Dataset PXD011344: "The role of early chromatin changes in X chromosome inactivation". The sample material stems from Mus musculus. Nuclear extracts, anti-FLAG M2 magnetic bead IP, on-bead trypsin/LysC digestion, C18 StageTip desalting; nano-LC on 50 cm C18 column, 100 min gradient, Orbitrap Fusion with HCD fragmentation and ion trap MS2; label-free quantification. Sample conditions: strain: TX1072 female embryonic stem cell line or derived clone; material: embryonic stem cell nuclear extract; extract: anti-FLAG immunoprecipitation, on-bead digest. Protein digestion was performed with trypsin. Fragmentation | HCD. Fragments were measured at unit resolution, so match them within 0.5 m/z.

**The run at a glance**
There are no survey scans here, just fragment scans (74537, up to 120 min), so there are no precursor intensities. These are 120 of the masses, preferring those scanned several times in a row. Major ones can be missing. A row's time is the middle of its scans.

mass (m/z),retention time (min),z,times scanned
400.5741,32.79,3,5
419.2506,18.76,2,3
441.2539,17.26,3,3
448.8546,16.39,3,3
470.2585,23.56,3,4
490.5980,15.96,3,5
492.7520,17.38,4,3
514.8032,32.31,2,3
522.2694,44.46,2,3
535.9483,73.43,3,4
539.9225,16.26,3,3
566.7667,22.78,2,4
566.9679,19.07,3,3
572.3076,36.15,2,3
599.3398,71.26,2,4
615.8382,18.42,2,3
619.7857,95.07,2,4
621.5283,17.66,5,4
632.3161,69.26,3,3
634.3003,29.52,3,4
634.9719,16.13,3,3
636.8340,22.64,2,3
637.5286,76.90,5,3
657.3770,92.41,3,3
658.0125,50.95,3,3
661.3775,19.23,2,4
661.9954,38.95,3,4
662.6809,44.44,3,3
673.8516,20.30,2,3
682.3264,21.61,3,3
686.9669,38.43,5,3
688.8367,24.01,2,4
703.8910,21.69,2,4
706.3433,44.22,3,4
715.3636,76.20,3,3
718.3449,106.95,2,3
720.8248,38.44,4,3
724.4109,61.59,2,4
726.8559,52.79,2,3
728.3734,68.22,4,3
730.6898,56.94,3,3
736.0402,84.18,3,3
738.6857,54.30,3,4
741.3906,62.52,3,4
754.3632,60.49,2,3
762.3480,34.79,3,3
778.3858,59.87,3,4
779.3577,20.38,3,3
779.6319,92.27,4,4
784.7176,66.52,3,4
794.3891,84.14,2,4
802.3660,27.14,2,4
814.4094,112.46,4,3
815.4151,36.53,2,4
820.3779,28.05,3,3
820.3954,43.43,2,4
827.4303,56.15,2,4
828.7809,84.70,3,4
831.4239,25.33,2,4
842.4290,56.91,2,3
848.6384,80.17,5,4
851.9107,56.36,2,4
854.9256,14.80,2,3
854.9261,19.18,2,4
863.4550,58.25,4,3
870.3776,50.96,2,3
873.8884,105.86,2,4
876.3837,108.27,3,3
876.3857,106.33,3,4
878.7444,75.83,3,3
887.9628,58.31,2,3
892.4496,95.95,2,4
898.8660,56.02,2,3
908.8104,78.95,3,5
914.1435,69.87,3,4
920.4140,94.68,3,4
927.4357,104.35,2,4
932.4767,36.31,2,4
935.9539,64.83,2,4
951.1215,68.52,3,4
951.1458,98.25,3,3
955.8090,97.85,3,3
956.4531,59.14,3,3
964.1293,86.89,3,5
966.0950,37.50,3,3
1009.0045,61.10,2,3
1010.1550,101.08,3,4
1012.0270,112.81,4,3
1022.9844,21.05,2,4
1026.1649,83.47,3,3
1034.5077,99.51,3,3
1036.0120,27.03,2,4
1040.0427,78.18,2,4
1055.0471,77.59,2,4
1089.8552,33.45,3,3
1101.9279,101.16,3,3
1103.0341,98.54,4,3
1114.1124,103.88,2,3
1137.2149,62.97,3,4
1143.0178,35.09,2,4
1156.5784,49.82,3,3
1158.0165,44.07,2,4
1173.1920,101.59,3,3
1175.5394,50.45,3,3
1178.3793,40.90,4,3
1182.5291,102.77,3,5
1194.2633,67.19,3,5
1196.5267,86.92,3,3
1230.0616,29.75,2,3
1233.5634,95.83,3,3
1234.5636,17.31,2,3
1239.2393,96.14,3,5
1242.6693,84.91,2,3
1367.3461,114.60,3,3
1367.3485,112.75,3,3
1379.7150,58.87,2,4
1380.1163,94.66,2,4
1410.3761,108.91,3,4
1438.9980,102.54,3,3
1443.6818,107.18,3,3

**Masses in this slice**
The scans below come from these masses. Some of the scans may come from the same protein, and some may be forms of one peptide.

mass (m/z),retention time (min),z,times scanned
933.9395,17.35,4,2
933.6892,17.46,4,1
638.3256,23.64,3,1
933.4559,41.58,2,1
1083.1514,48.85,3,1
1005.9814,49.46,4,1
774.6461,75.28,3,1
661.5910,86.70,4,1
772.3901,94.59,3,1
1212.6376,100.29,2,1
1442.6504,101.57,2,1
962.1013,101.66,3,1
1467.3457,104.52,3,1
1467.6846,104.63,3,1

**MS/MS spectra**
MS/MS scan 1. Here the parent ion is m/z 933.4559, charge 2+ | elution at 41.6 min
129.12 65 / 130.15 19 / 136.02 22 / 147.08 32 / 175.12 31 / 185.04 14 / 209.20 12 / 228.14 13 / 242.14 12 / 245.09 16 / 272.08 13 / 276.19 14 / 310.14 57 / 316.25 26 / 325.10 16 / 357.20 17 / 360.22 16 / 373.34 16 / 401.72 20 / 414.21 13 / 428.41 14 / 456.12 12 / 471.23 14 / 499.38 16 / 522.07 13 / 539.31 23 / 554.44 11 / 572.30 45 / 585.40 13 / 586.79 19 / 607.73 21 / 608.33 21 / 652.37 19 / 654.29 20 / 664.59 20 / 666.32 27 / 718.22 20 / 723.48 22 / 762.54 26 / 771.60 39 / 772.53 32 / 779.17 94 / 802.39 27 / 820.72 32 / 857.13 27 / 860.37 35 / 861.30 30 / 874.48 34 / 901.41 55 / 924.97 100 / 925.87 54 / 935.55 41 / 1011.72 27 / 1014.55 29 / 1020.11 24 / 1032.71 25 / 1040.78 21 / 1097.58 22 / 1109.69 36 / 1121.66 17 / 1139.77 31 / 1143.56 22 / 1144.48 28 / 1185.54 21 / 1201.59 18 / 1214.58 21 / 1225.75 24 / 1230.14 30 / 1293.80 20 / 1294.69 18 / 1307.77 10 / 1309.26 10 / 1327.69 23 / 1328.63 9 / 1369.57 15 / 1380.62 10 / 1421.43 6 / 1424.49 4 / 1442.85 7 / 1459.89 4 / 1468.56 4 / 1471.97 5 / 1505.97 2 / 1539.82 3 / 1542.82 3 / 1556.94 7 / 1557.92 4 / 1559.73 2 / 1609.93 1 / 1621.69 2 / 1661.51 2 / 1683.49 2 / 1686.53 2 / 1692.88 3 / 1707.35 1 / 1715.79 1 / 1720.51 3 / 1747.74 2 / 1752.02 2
Candidates:
1. SERYEHVLEALNDYK 99%
Source protein: Metal-response element-binding transcription factor 2 (Mtf2, Q02395)
Assignments:
- 147.08: y1
- 310.14: y2
- 539.31: y4
- 652.37: y5
- 723.48: y6
- 1201.59: y10
- 666.32: y11 2+
- 802.39: b6
- 901.41: b7
- 1014.55: b8
- 1143.56: b9
- 572.30: b9 2+
- 1214.58: b10
- 1327.69: b11
- 779.17: b13 2+
- 860.37: b14 2+
- 129.12: y1-H2O
- 1539.82: b13-NH3
- 136.02: imm. Y
- 1328.63: b11 isotope

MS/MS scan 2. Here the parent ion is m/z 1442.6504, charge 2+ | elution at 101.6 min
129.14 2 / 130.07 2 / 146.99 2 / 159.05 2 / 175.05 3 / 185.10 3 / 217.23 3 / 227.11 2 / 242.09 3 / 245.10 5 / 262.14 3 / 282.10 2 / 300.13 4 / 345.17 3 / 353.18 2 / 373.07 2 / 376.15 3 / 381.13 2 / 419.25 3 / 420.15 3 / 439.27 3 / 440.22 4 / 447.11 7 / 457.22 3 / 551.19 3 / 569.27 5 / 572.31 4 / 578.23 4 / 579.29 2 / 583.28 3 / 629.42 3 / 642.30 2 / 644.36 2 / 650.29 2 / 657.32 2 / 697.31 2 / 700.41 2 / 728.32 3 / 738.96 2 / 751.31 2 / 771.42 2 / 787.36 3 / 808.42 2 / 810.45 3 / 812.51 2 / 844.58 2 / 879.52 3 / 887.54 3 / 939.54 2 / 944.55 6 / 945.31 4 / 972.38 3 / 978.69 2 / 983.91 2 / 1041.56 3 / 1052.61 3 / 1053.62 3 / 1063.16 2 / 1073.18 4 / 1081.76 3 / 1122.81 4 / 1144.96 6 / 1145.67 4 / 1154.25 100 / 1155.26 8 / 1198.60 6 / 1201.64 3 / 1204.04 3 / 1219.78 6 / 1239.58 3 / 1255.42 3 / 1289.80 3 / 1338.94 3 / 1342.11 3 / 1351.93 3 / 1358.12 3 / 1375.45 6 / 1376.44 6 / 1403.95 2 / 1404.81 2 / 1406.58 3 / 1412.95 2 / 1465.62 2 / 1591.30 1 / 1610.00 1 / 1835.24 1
Candidates:
1. SDPFMPPSASEPLSTTWNELNYMGGR 90%
Source protein: A-kinase anchor protein 8 (Akap8, Q9DBR0)
Assignments:
- 583.28: y5
- 697.31: y6
- 810.45: y7
- 939.54: y8
- 1053.62: y9
- 1239.58: y10
- 1154.25: y21 2+
- 300.13: b3
- 447.11: b4
- 578.23: b5
- 185.10: b2-H2O
- 282.10: b3-H2O
- 657.32: b6-H2O
- 419.25: a4
- 159.05: imm. W

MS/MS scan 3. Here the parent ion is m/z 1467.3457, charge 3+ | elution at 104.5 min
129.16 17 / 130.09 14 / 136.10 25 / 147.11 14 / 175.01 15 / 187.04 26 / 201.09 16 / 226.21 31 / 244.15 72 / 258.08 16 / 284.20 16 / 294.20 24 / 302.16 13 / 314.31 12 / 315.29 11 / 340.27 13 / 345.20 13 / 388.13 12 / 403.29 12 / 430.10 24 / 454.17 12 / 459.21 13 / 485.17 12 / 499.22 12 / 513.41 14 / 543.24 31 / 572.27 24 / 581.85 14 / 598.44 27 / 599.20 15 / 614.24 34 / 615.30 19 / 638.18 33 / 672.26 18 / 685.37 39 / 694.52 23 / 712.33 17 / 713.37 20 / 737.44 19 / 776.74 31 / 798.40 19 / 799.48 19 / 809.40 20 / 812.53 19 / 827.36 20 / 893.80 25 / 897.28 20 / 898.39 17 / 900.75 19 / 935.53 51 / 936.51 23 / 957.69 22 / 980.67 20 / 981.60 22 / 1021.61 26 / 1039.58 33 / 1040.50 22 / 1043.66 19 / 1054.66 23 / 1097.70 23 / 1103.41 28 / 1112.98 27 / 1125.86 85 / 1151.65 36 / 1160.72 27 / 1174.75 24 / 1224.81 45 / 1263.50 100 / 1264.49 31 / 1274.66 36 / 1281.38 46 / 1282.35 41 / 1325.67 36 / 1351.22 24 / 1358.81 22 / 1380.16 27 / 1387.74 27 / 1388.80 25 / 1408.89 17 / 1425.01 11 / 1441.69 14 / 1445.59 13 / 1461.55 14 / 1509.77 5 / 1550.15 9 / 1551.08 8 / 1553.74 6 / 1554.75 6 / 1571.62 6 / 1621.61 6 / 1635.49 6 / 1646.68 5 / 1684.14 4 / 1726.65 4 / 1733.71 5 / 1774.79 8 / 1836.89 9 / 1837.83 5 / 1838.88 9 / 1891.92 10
Candidates:
1. RHPYFYAPELLYYAEQYNEILTQCCAEADKESCLTPK 90%
Source protein: Albumin (Alb, P07724)
Assignments:
- 147.11: y1
- 244.15: y2
- 345.20: y3
- 1726.65: y16
- 1733.71: y30 2+
- 294.20: b2
- 935.53: b7
- 1274.66: b10
- 638.18: b10 2+
- 1387.74: b11
- 694.52: b11 2+
- 957.69: b15 2+
- 1021.61: b16 2+
- 1224.81: b19 2+
- 1281.38: b20 2+
- 226.21: y2-H2O
- 1554.75: y27-H2O 2+
- 129.16: a1 or y1-H2O
- 1461.55: prec-H2O 3+
- 136.10: imm. Y
- 936.51: b7 isotope
- 1388.80: b11 isotope

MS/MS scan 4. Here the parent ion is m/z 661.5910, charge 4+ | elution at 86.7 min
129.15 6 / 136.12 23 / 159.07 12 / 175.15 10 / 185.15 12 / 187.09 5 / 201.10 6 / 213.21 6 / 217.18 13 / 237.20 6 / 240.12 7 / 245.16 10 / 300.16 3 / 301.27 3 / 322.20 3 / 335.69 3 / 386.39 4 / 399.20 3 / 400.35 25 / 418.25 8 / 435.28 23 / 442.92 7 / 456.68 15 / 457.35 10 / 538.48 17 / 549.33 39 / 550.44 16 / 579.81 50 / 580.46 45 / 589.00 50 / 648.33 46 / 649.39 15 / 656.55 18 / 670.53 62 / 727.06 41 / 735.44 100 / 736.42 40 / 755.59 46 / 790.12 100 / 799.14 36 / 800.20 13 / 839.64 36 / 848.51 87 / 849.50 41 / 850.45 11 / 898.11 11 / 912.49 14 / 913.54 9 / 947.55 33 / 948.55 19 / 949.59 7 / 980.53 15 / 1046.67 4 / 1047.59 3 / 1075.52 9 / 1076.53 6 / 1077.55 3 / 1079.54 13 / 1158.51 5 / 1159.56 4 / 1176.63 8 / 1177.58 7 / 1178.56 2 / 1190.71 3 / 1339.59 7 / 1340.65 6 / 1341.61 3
Candidates:
1. RFDHNEIYTYIGSVVISVNPYR via the M+1 peak 90%
Source protein: Unconventional myosin-Ib (Myo1b, P46735)
Assignments:
- 175.15: y1
- 435.28: y3
- 549.33: y4
- 648.33: y5
- 735.44: y6
- 848.51: y7
- 947.55: y8
- 1046.67: y9
- 1190.71: y11
- 335.69: b5 2+
- 400.35: b6 2+
- 912.49: b7
- 456.68: b7 2+
- 1075.52: b8
- 538.48: b8 2+
- 1176.63: b9
- 589.00: b9 2+
- 1339.59: b10
- 670.53: b10 2+
- 727.06: b11 2+
- 755.59: b12 2+
- 799.14: b13 2+
- 898.11: b15 2+
- 418.25: y3-NH3
- 1158.51: b9-H2O
- 790.12: b13-H2O 2+
- 839.64: b14-H2O 2+
- 129.15: a1
- 136.12: imm. Y
- 550.44: y4 isotope
- 649.39: y5 isotope
- 736.42: y6 isotope
- 849.50: y7 isotope
- 913.54: b7 isotope
- 948.55: y8 isotope
- 1076.53: b8 isotope
- 1177.58: b9 isotope
- 1340.65: b10 isotope

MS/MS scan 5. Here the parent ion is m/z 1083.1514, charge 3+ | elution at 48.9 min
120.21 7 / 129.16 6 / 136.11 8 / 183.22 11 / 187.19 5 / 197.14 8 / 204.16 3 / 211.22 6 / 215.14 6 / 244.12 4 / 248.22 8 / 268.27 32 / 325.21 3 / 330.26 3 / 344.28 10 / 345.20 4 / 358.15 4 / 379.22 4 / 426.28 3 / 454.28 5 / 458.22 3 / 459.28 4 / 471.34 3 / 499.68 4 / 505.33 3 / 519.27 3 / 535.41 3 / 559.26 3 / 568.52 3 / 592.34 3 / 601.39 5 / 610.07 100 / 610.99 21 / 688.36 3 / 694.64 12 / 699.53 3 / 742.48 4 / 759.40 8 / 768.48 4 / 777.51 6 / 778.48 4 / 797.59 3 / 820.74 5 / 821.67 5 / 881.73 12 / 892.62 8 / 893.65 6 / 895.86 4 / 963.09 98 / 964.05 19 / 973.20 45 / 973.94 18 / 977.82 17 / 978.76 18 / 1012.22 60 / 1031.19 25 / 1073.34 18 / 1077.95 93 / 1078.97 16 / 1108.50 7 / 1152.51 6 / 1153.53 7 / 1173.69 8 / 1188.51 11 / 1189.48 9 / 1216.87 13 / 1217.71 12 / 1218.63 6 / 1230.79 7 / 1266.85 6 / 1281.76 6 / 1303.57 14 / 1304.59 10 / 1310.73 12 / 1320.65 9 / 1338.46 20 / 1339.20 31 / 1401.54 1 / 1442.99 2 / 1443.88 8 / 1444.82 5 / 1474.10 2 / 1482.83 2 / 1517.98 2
Candidates:
1. ITFPLGGESGTSQSEDSASSSSEDIEERDTK via the M+1 peak 50%
2. ITFPLGGESGTSQ[+0.9840]SEDSASSSSEDIEERDTK 30%
Source protein: NKAP domain containing 1 (Nkapd1, E9PUQ3), if the peptide is right
Assignments (first sequence):
- 248.22: y2
- 519.27: y4
- 1216.87: y23 2+
- 1338.46: y26 2+
- 892.62: y26 3+
- 215.14: b2
- 459.28: b4
- 129.16: y1-H2O
- 759.40: y6-H2O
- 197.14: b2-H2O
- 344.28: b3-H2O
- 187.19: a2
- 601.39: a6
- 977.82: y18-H2O 2+ or y18-NH3 2+
- 120.21: imm. F

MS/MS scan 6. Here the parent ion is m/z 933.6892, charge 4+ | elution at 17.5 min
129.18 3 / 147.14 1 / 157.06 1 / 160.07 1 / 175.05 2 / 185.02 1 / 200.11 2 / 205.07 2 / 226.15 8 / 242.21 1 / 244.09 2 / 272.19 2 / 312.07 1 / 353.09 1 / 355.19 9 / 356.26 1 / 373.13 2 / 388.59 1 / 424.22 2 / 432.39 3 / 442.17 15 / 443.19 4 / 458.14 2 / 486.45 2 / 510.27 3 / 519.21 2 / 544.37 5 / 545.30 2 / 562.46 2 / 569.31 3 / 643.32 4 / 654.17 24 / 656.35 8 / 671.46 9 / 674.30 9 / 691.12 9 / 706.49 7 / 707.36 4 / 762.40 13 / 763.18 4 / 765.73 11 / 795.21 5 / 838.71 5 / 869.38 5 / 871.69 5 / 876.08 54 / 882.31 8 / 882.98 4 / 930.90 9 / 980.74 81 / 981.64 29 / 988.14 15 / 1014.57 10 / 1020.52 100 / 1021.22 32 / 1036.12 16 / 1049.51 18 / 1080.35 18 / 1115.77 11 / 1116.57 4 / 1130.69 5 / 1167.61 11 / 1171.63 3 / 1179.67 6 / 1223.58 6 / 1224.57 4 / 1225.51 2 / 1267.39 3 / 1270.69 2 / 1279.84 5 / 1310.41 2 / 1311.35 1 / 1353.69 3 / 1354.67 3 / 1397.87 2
Candidates:
1. MTPQESPPASSSSSQAAQPVSSHVETASQGHVGSQPR 99%
Source protein: 5'-3' exoribonuclease 1 (Xrn1, P97789)
Assignments:
- 272.19: y2
- 244.09: y4 2+
- 544.37: y5
- 643.32: y6
- 562.46: y11 2+
- 980.74: y19 2+
- 654.17: y19 3+
- 1080.35: y21 2+
- 1115.77: y22 2+
- 1179.67: y23 2+
- 988.14: y30 3+
- 1020.52: y31 3+
- 1049.51: y32 3+
- 1167.61: y35 3+
- 674.30: b6
- 762.40: y7-H2O
- 569.31: b5-H2O
- 656.35: b6-H2O

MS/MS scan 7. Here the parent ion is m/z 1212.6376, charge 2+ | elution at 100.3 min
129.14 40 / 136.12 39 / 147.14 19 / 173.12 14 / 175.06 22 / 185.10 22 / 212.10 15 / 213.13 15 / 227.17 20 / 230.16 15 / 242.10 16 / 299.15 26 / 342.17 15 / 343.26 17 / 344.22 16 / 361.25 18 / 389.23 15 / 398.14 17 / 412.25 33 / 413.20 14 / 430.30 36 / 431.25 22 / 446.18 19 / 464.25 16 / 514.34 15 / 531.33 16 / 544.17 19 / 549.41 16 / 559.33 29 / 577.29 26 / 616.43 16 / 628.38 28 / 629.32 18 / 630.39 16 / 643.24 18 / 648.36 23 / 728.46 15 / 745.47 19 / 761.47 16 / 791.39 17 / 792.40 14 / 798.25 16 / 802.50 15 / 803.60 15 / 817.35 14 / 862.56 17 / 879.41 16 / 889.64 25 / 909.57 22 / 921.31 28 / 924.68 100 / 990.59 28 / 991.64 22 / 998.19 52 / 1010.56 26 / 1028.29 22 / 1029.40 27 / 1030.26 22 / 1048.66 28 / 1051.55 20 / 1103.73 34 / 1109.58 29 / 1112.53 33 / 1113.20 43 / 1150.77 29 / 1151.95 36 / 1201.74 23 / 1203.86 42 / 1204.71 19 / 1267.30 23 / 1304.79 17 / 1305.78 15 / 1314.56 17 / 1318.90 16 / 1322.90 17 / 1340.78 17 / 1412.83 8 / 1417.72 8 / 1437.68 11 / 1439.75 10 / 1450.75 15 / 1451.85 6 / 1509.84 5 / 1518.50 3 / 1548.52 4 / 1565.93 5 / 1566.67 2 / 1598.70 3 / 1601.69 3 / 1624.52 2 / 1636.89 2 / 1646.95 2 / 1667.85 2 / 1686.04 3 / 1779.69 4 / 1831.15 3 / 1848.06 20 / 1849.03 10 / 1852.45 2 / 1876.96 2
Candidates:
1. LSQTFPNADFAEITKLATDLTK 99%
Source protein: Albumin (Alb, P07724)
Assignments:
- 147.14: y1
- 361.25: y3
- 648.36: y6
- 761.47: y7
- 889.64: y8
- 990.59: y9
- 1103.73: y10
- 1450.75: y13
- 1565.93: y14
- 1636.89: y15
- 1848.06: y17
- 998.19: y18 2+
- 1048.66: y19 2+
- 1112.53: y20 2+
- 430.30: b4
- 129.14: y1-H2O
- 230.16: y2-H2O
- 343.26: y3-H2O
- 412.25: b4-H2O
- 1417.72: b13-NH3
- 1646.95: b15-NH3
- 173.12: a2
- 559.33: b5-H2O or y5-H2O
- 577.29: y5 or b5
- 924.68: y17 2+ or b17 2+
- 1203.86: prec-H2O 2+
- 991.64: y9 isotope
- 1451.85: y13 isotope
- 1849.03: y17 isotope

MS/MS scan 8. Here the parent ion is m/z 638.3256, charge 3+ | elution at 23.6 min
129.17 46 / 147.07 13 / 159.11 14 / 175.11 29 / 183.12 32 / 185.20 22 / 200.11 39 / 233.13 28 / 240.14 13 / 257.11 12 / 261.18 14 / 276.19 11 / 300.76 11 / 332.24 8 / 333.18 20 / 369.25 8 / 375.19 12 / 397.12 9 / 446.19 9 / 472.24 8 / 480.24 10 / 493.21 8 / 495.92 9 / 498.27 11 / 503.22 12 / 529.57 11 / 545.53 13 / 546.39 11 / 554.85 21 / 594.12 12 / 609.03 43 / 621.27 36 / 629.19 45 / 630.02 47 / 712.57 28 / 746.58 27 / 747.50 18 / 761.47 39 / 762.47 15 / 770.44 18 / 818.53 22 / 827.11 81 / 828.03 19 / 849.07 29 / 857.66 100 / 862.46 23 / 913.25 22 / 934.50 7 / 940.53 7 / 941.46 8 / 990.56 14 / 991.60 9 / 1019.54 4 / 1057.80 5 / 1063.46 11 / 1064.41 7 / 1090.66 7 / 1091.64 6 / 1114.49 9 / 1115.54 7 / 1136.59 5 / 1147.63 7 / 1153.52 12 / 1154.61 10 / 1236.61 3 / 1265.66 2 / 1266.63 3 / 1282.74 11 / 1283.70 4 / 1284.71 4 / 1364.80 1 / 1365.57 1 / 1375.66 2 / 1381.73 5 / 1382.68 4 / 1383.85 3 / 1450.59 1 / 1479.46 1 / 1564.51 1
Candidates:
1. AQGFQVEYKDFPKNNK 99%
Source protein: Double-stranded RNA-binding protein Staufen homolog 1 (Stau1, Q9Z108)
Assignments:
- 147.07: y1
- 261.18: y2
- 375.19: y3
- 503.22: y4
- 300.76: y5 2+
- 862.46: y7
- 990.56: y8
- 495.92: y8 2+
- 1153.52: y9
- 1282.74: y10
- 1381.73: y11
- 857.66: y14 2+
- 200.11: b2
- 257.11: b3
- 827.11: b14 2+
- 1136.59: y9-NH3
- 1265.66: y10-NH3
- 746.58: y12-H2O 2+
- 183.12: b2-NH3
- 240.14: b3-NH3
- 129.17: y1-H2O or b3 2+
- 991.60: y8 isotope
- 1154.61: y9 isotope
- 1283.70: y10 isotope
- 1382.68: y11 isotope

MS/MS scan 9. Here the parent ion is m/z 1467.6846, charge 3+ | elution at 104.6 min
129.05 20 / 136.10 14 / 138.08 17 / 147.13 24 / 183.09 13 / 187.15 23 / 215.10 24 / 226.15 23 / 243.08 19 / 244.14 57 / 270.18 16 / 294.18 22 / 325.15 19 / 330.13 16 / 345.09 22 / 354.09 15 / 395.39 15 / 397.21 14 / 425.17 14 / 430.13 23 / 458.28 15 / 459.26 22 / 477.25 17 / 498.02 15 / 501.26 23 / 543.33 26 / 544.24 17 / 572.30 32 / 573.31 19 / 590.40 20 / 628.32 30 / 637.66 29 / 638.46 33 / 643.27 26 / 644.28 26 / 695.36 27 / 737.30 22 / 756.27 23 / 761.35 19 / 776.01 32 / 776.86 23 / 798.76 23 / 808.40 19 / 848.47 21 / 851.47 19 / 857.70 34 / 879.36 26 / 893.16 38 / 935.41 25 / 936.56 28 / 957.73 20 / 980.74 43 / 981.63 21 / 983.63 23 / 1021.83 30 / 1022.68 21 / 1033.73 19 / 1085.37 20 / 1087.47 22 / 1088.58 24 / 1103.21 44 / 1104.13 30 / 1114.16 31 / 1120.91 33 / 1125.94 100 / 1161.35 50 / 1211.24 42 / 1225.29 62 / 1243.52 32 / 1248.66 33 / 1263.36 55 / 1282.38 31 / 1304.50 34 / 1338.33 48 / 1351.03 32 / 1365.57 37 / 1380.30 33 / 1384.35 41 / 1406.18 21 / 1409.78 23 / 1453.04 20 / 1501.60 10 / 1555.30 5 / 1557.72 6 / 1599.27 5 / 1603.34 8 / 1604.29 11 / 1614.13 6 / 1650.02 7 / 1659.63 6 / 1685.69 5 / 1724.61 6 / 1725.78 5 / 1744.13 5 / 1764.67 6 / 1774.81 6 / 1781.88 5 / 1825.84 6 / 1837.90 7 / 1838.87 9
Candidates:
1. RHPYFYAPELLYYAEQYNEILTQCCAEADKESCLTPK via the M+1 peak 70%
2. RHPYFYAPELLYYAEQ[+0.9840]YNEILTQCCAEADKESCLTPK 10%
3. RHPYFYAPELLYYAEQYN[+0.9840]EILTQCCAEADKESCLTPK 5%
Source protein: Albumin (Alb, P07724)
Assignments (first sequence):
- 147.13: y1
- 244.14: y2
- 345.09: y3
- 458.28: y4
- 294.18: b2
- 935.41: b7
- 1161.35: b9
- 776.01: b12 2+
- 857.70: b13 2+
- 893.16: b14 2+
- 957.73: b15 2+
- 1021.83: b16 2+
- 1103.21: b17 2+
- 226.15: y2-H2O
- 543.33: y5-H2O
- 129.05: a1 or y1-H2O
- 136.10: imm. Y

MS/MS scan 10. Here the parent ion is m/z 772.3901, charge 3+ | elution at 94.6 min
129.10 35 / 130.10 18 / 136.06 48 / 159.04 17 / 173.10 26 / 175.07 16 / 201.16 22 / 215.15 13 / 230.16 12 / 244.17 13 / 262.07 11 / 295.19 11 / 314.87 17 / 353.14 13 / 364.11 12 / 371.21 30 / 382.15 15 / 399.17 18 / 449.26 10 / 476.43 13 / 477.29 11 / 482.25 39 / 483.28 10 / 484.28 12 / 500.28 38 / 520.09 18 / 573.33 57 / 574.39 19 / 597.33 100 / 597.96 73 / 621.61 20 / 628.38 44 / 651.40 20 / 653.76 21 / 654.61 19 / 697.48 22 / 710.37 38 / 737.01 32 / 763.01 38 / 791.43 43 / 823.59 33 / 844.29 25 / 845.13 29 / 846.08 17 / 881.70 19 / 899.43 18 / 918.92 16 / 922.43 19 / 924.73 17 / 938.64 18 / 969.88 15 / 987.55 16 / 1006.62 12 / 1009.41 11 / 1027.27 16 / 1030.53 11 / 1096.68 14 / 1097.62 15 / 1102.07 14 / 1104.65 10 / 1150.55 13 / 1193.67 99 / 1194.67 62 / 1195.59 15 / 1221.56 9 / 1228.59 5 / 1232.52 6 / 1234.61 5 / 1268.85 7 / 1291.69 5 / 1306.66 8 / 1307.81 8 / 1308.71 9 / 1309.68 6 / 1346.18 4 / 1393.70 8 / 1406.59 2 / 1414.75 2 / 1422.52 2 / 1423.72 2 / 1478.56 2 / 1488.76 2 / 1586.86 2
Candidates:
1. [-17.0265]-QSSLTQYMSIPSSVIHPAMVR 99%
Source protein: Translation initiation factor eIF2B subunit delta (Eif2b4, Q61749)
Assignments:
- 175.07: y1
- 476.43: y4
- 573.33: y5
- 710.37: y6
- 823.59: y7
- 1096.68: y10
- 1193.67: y11
- 597.33: y11 2+
- 763.01: y14 2+
- 844.29: y15 2+
- 399.17: b4
- 500.28: b5
- 628.38: b6
- 314.87: b6 2+
- 791.43: b7
- 922.43: b8
- 1009.41: b9
- 1306.66: b12
- 1006.62: y18-H2O 2+
- 382.15: b4-NH3
- 482.25: b5-H2O
- 371.21: a4
- 653.76: b12 2+ or y12 2+
- 697.48: b13 2+ or y13 2+
- 136.06: imm. Y
- 574.39: y5 isotope
- 1194.67: y11 isotope

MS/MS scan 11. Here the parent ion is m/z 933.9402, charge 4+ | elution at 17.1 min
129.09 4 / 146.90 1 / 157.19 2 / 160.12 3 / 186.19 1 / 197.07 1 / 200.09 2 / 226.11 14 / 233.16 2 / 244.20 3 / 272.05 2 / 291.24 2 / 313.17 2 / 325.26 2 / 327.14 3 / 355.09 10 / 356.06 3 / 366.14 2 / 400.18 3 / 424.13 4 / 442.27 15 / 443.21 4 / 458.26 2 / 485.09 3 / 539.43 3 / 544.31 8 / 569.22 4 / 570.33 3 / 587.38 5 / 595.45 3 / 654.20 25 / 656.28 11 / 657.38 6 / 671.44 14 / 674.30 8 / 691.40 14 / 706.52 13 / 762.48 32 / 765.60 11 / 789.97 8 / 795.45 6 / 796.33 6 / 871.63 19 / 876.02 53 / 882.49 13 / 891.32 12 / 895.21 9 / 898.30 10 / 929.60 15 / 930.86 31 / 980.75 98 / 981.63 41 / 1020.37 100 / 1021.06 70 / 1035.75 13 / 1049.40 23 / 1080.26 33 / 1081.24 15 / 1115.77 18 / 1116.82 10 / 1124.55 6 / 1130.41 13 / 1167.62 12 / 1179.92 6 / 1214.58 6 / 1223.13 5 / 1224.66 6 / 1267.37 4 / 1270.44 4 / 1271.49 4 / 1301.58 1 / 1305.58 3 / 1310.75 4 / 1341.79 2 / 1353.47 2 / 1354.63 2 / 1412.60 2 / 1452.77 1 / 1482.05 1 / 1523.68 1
Candidates:
1. MTPQESPPASSSSSQAAQPVSSHVETASQGHVGSQPR via the M+1 peak 85%
Source protein: 5'-3' exoribonuclease 1 (Xrn1, P97789)
Assignments:
- 272.05: y2
- 400.18: y3
- 244.20: y4 2+
- 544.31: y5
- 1224.66: y12
- 1452.77: y14
- 795.45: y15 2+
- 882.49: y17 2+
- 980.75: y19 2+
- 654.20: y19 3+
- 1080.26: y21 2+
- 1115.77: y22 2+
- 1179.92: y23 2+
- 1223.13: y24 2+
- 1020.37: y31 3+
- 1049.40: y32 3+
- 1167.62: y35 3+
- 233.16: b2
- 458.26: b4
- 587.38: b5
- 674.30: b6
- 762.48: y7-H2O
- 1035.75: y20-H2O 2+
- 569.22: b5-H2O
- 656.28: b6-H2O
- 1270.44: b13-NH3
- 929.60: prec-H2O 4+
- 657.38: b6-H2O isotope
- 1271.49: b13-NH3 isotope

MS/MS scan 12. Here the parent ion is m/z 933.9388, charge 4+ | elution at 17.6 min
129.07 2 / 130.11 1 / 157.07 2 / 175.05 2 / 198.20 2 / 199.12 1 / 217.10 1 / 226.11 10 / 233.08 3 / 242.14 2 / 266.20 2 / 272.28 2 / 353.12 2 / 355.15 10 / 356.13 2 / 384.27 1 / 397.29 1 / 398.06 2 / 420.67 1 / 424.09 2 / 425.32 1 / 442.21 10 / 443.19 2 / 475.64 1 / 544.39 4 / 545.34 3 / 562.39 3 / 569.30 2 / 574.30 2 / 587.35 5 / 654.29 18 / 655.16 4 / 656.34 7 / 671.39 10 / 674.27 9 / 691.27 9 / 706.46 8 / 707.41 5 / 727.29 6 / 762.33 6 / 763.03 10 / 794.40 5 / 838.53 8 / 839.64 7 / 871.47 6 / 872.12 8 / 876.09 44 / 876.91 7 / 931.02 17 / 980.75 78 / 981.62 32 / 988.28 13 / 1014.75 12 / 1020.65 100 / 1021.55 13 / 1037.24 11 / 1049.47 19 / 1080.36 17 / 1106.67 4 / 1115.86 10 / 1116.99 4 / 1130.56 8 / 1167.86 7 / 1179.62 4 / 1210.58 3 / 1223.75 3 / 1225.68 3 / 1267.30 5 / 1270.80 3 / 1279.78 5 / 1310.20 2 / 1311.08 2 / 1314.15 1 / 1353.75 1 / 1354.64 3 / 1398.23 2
Compared with scan 6, the neutral mass is about 1.00 Da heavier. The peaks in common include scan 6's y2, y19 2+, y19 3+, y21 2+, y22 2+, y30 3+, y31 3+ and y32 3+.
Candidates:
1. MTPQESPPASSSSSQAAQPVSSHVETASQGHVGSQ[+0.9840]PR 55%
2. MTPQESPPASSSSSQAAQPVSSHVETASQGHVGSQPR via the M+1 peak 30%
Source protein: 5'-3' exoribonuclease 1 (Xrn1, P97789)
Assignments (first sequence):
- 272.28: y2
- 838.53: y8
- 1225.68: y12
- 1354.64: y13
- 980.75: y19 2+
- 654.29: y19 3+
- 1080.36: y21 2+
- 1115.86: y22 2+
- 1223.75: y24 2+
- 1267.30: y25 2+
- 988.28: y30 3+
- 1020.65: y31 3+
- 1049.47: y32 3+
- 233.08: b2
- 587.35: b5
- 674.27: b6
- 1106.67: y11-H2O
- 691.27: y20-H2O 3+
- 1014.75: y31-H2O 3+
- 569.30: b5-H2O
- 656.34: b6-H2O

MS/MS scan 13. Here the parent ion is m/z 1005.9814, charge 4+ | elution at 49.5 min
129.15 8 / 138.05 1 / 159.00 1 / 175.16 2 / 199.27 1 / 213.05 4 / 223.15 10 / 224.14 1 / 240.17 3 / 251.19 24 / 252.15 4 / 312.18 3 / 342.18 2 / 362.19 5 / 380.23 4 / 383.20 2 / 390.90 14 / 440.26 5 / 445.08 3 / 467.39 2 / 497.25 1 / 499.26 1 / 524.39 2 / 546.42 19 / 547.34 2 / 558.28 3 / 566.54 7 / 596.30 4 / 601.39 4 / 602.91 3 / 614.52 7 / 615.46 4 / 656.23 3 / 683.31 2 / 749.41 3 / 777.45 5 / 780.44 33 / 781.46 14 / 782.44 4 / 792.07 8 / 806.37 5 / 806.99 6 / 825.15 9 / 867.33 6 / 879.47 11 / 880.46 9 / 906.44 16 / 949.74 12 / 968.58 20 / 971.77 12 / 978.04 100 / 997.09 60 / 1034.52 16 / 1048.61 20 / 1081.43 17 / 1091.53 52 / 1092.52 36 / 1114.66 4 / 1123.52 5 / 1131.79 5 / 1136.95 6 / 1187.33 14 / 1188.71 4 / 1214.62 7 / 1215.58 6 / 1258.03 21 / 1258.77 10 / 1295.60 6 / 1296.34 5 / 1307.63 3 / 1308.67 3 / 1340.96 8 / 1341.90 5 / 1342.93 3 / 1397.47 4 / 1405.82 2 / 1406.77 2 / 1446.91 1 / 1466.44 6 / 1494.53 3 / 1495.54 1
Candidates:
1. HLESFYEKPPPGFIKEDETKPEDCIPDVPGNEHAR 98%
Source protein: Retinitis pigmentosa 9 protein homolog (rp9, P97762)
Assignments:
- 175.16: y1
- 383.20: y3
- 683.31: y6
- 342.18: y6 2+
- 780.44: y7
- 390.90: y7 2+
- 879.47: y8
- 440.26: y8 2+
- 1091.53: y10
- 546.42: y10 2+
- 602.91: y11 2+
- 825.15: y15 2+
- 1397.47: y25 2+
- 1494.53: y27 2+
- 1258.03: y33 3+
- 251.19: b2
- 380.23: b3
- 777.45: b6
- 906.44: b7
- 1034.52: b8
- 1187.33: b20 2+
- 1048.61: b27 3+
- 1081.43: b28 3+
- 362.19: b3-H2O
- 596.30: b5-H2O
- 1308.67: b11-NH3
- 223.15: a2
- 781.46: y7 isotope
- 1092.52: y10 isotope

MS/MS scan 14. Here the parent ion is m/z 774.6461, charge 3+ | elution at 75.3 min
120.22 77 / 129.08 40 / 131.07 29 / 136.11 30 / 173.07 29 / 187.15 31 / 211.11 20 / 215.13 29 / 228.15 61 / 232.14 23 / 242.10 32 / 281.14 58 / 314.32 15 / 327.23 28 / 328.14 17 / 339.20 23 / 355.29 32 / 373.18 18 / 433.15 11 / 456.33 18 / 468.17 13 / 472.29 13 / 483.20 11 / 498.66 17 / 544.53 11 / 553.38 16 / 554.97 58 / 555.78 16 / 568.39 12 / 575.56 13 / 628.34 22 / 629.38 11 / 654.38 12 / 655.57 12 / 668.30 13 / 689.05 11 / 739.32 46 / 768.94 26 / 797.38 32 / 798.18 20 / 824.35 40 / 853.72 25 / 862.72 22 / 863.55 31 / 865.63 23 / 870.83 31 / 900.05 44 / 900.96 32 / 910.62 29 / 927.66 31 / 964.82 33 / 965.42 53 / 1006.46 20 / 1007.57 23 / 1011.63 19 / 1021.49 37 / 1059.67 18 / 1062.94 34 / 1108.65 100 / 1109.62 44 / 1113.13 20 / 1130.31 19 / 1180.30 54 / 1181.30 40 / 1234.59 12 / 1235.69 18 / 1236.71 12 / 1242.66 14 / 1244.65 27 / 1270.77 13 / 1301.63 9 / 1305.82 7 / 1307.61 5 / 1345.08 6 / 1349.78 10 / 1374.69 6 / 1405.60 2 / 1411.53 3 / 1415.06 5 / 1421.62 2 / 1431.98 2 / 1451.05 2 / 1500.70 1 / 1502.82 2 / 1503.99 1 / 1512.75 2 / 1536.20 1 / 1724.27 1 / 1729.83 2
Candidates:
1. DEKKEESEESDDDMGFGLFD 90%
Source protein: Large ribosomal subunit protein P2 (Rplp2, P99027)
Assignments:
- 281.14: y2
- 373.18: b3
- 187.15: b3 2+
- 1421.62: b12
- 862.72: b15 2+
- 575.56: b15 3+
- 964.82: b17 2+
- 1021.49: b18 2+
- 433.15: y4-H2O
- 483.20: b4-H2O
- 120.22: imm. F

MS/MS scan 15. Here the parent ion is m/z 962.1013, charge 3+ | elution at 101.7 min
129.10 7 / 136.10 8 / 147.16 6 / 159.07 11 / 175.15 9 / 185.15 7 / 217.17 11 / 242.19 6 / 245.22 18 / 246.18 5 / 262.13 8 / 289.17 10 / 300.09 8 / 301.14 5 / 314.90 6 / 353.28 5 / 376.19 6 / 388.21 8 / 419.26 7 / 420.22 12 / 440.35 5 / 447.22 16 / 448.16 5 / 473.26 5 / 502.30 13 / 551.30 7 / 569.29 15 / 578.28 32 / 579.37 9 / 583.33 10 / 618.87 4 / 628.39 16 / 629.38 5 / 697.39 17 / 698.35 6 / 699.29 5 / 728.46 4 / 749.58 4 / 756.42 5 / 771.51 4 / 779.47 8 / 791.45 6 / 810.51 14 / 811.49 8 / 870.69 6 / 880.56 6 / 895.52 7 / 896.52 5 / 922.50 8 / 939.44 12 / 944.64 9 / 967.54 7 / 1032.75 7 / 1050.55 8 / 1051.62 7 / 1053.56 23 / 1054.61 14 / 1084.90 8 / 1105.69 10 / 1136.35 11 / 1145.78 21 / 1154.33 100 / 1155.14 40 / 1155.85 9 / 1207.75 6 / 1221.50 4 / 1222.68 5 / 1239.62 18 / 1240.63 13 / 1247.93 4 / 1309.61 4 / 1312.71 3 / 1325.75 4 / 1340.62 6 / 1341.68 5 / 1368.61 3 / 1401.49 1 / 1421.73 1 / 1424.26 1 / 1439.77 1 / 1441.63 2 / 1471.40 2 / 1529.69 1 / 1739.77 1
Same neutral mass as scan 2, in a different charge state and at about the same time. Shared peaks include scan 2's b5, y5, y6, y7, y8, y9, y10 and y21 2+.
Candidates:
1. SDPFMPPSASEPLSTTWNELNYMGGR 99%
Source protein: A-kinase anchor protein 8 (Akap8, Q9DBR0)
Assignments:
- 175.15: y1
- 289.17: y3
- 420.22: y4
- 583.33: y5
- 697.39: y6
- 810.51: y7
- 939.44: y8
- 1053.56: y9
- 1239.62: y10
- 1340.62: y11
- 1441.63: y12
- 1105.69: y20 2+
- 1154.33: y21 2+
- 300.09: b3
- 447.22: b4
- 578.28: b5
- 922.50: y8-NH3
- 1221.50: y10-H2O
- 185.15: b2-H2O
- 419.26: a4
- 136.10: imm. Y
- 159.07: imm. W
- 448.16: b4 isotope
- 579.37: b5 isotope
- 698.35: y6 isotope
- 811.49: y7 isotope
- 1054.61: y9 isotope
- 1240.63: y10 isotope

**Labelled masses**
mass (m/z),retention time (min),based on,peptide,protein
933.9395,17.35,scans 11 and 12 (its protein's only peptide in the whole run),MTPQESPPASSSSSQAAQPVSSHVETASQGHVGSQPR via the M+1 peak,Xrn1 (rests on one peptide)
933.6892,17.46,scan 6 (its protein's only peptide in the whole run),MTPQESPPASSSSSQAAQPVSSHVETASQGHVGSQPR,Xrn1 (rests on one peptide)
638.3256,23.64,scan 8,AQGFQVEYKDFPKNNK,Stau1
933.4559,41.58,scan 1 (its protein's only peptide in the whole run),SERYEHVLEALNDYK,Mtf2 (rests on one peptide)
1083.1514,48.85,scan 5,ITFPLGGESGTSQSEDSASSSSEDIEERDTK via the M+1 peak (uncertain),"Nkapd1, if the peptide is right"
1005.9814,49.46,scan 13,HLESFYEKPPPGFIKEDETKPEDCIPDVPGNEHAR,rp9
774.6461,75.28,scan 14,DEKKEESEESDDDMGFGLFD,Rplp2
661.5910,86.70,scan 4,RFDHNEIYTYIGSVVISVNPYR via the M+1 peak,Myo1b
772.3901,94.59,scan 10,[-17.0265]-QSSLTQYMSIPSSVIHPAMVR,Eif2b4
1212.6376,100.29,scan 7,LSQTFPNADFAEITKLATDLTK,Alb
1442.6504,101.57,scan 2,SDPFMPPSASEPLSTTWNELNYMGGR,Akap8
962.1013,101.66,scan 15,SDPFMPPSASEPLSTTWNELNYMGGR,Akap8
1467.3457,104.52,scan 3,RHPYFYAPELLYYAEQYNEILTQCCAEADKESCLTPK,Alb
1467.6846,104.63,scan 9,RHPYFYAPELLYYAEQYNEILTQCCAEADKESCLTPK via the M+1 peak (modification uncertain),Alb

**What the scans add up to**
- Scans 3, 7 and 9: 2 peptides of Albumin (Alb, P07724). These scans cover residues 169-205 and 243-264 of its 608 residues.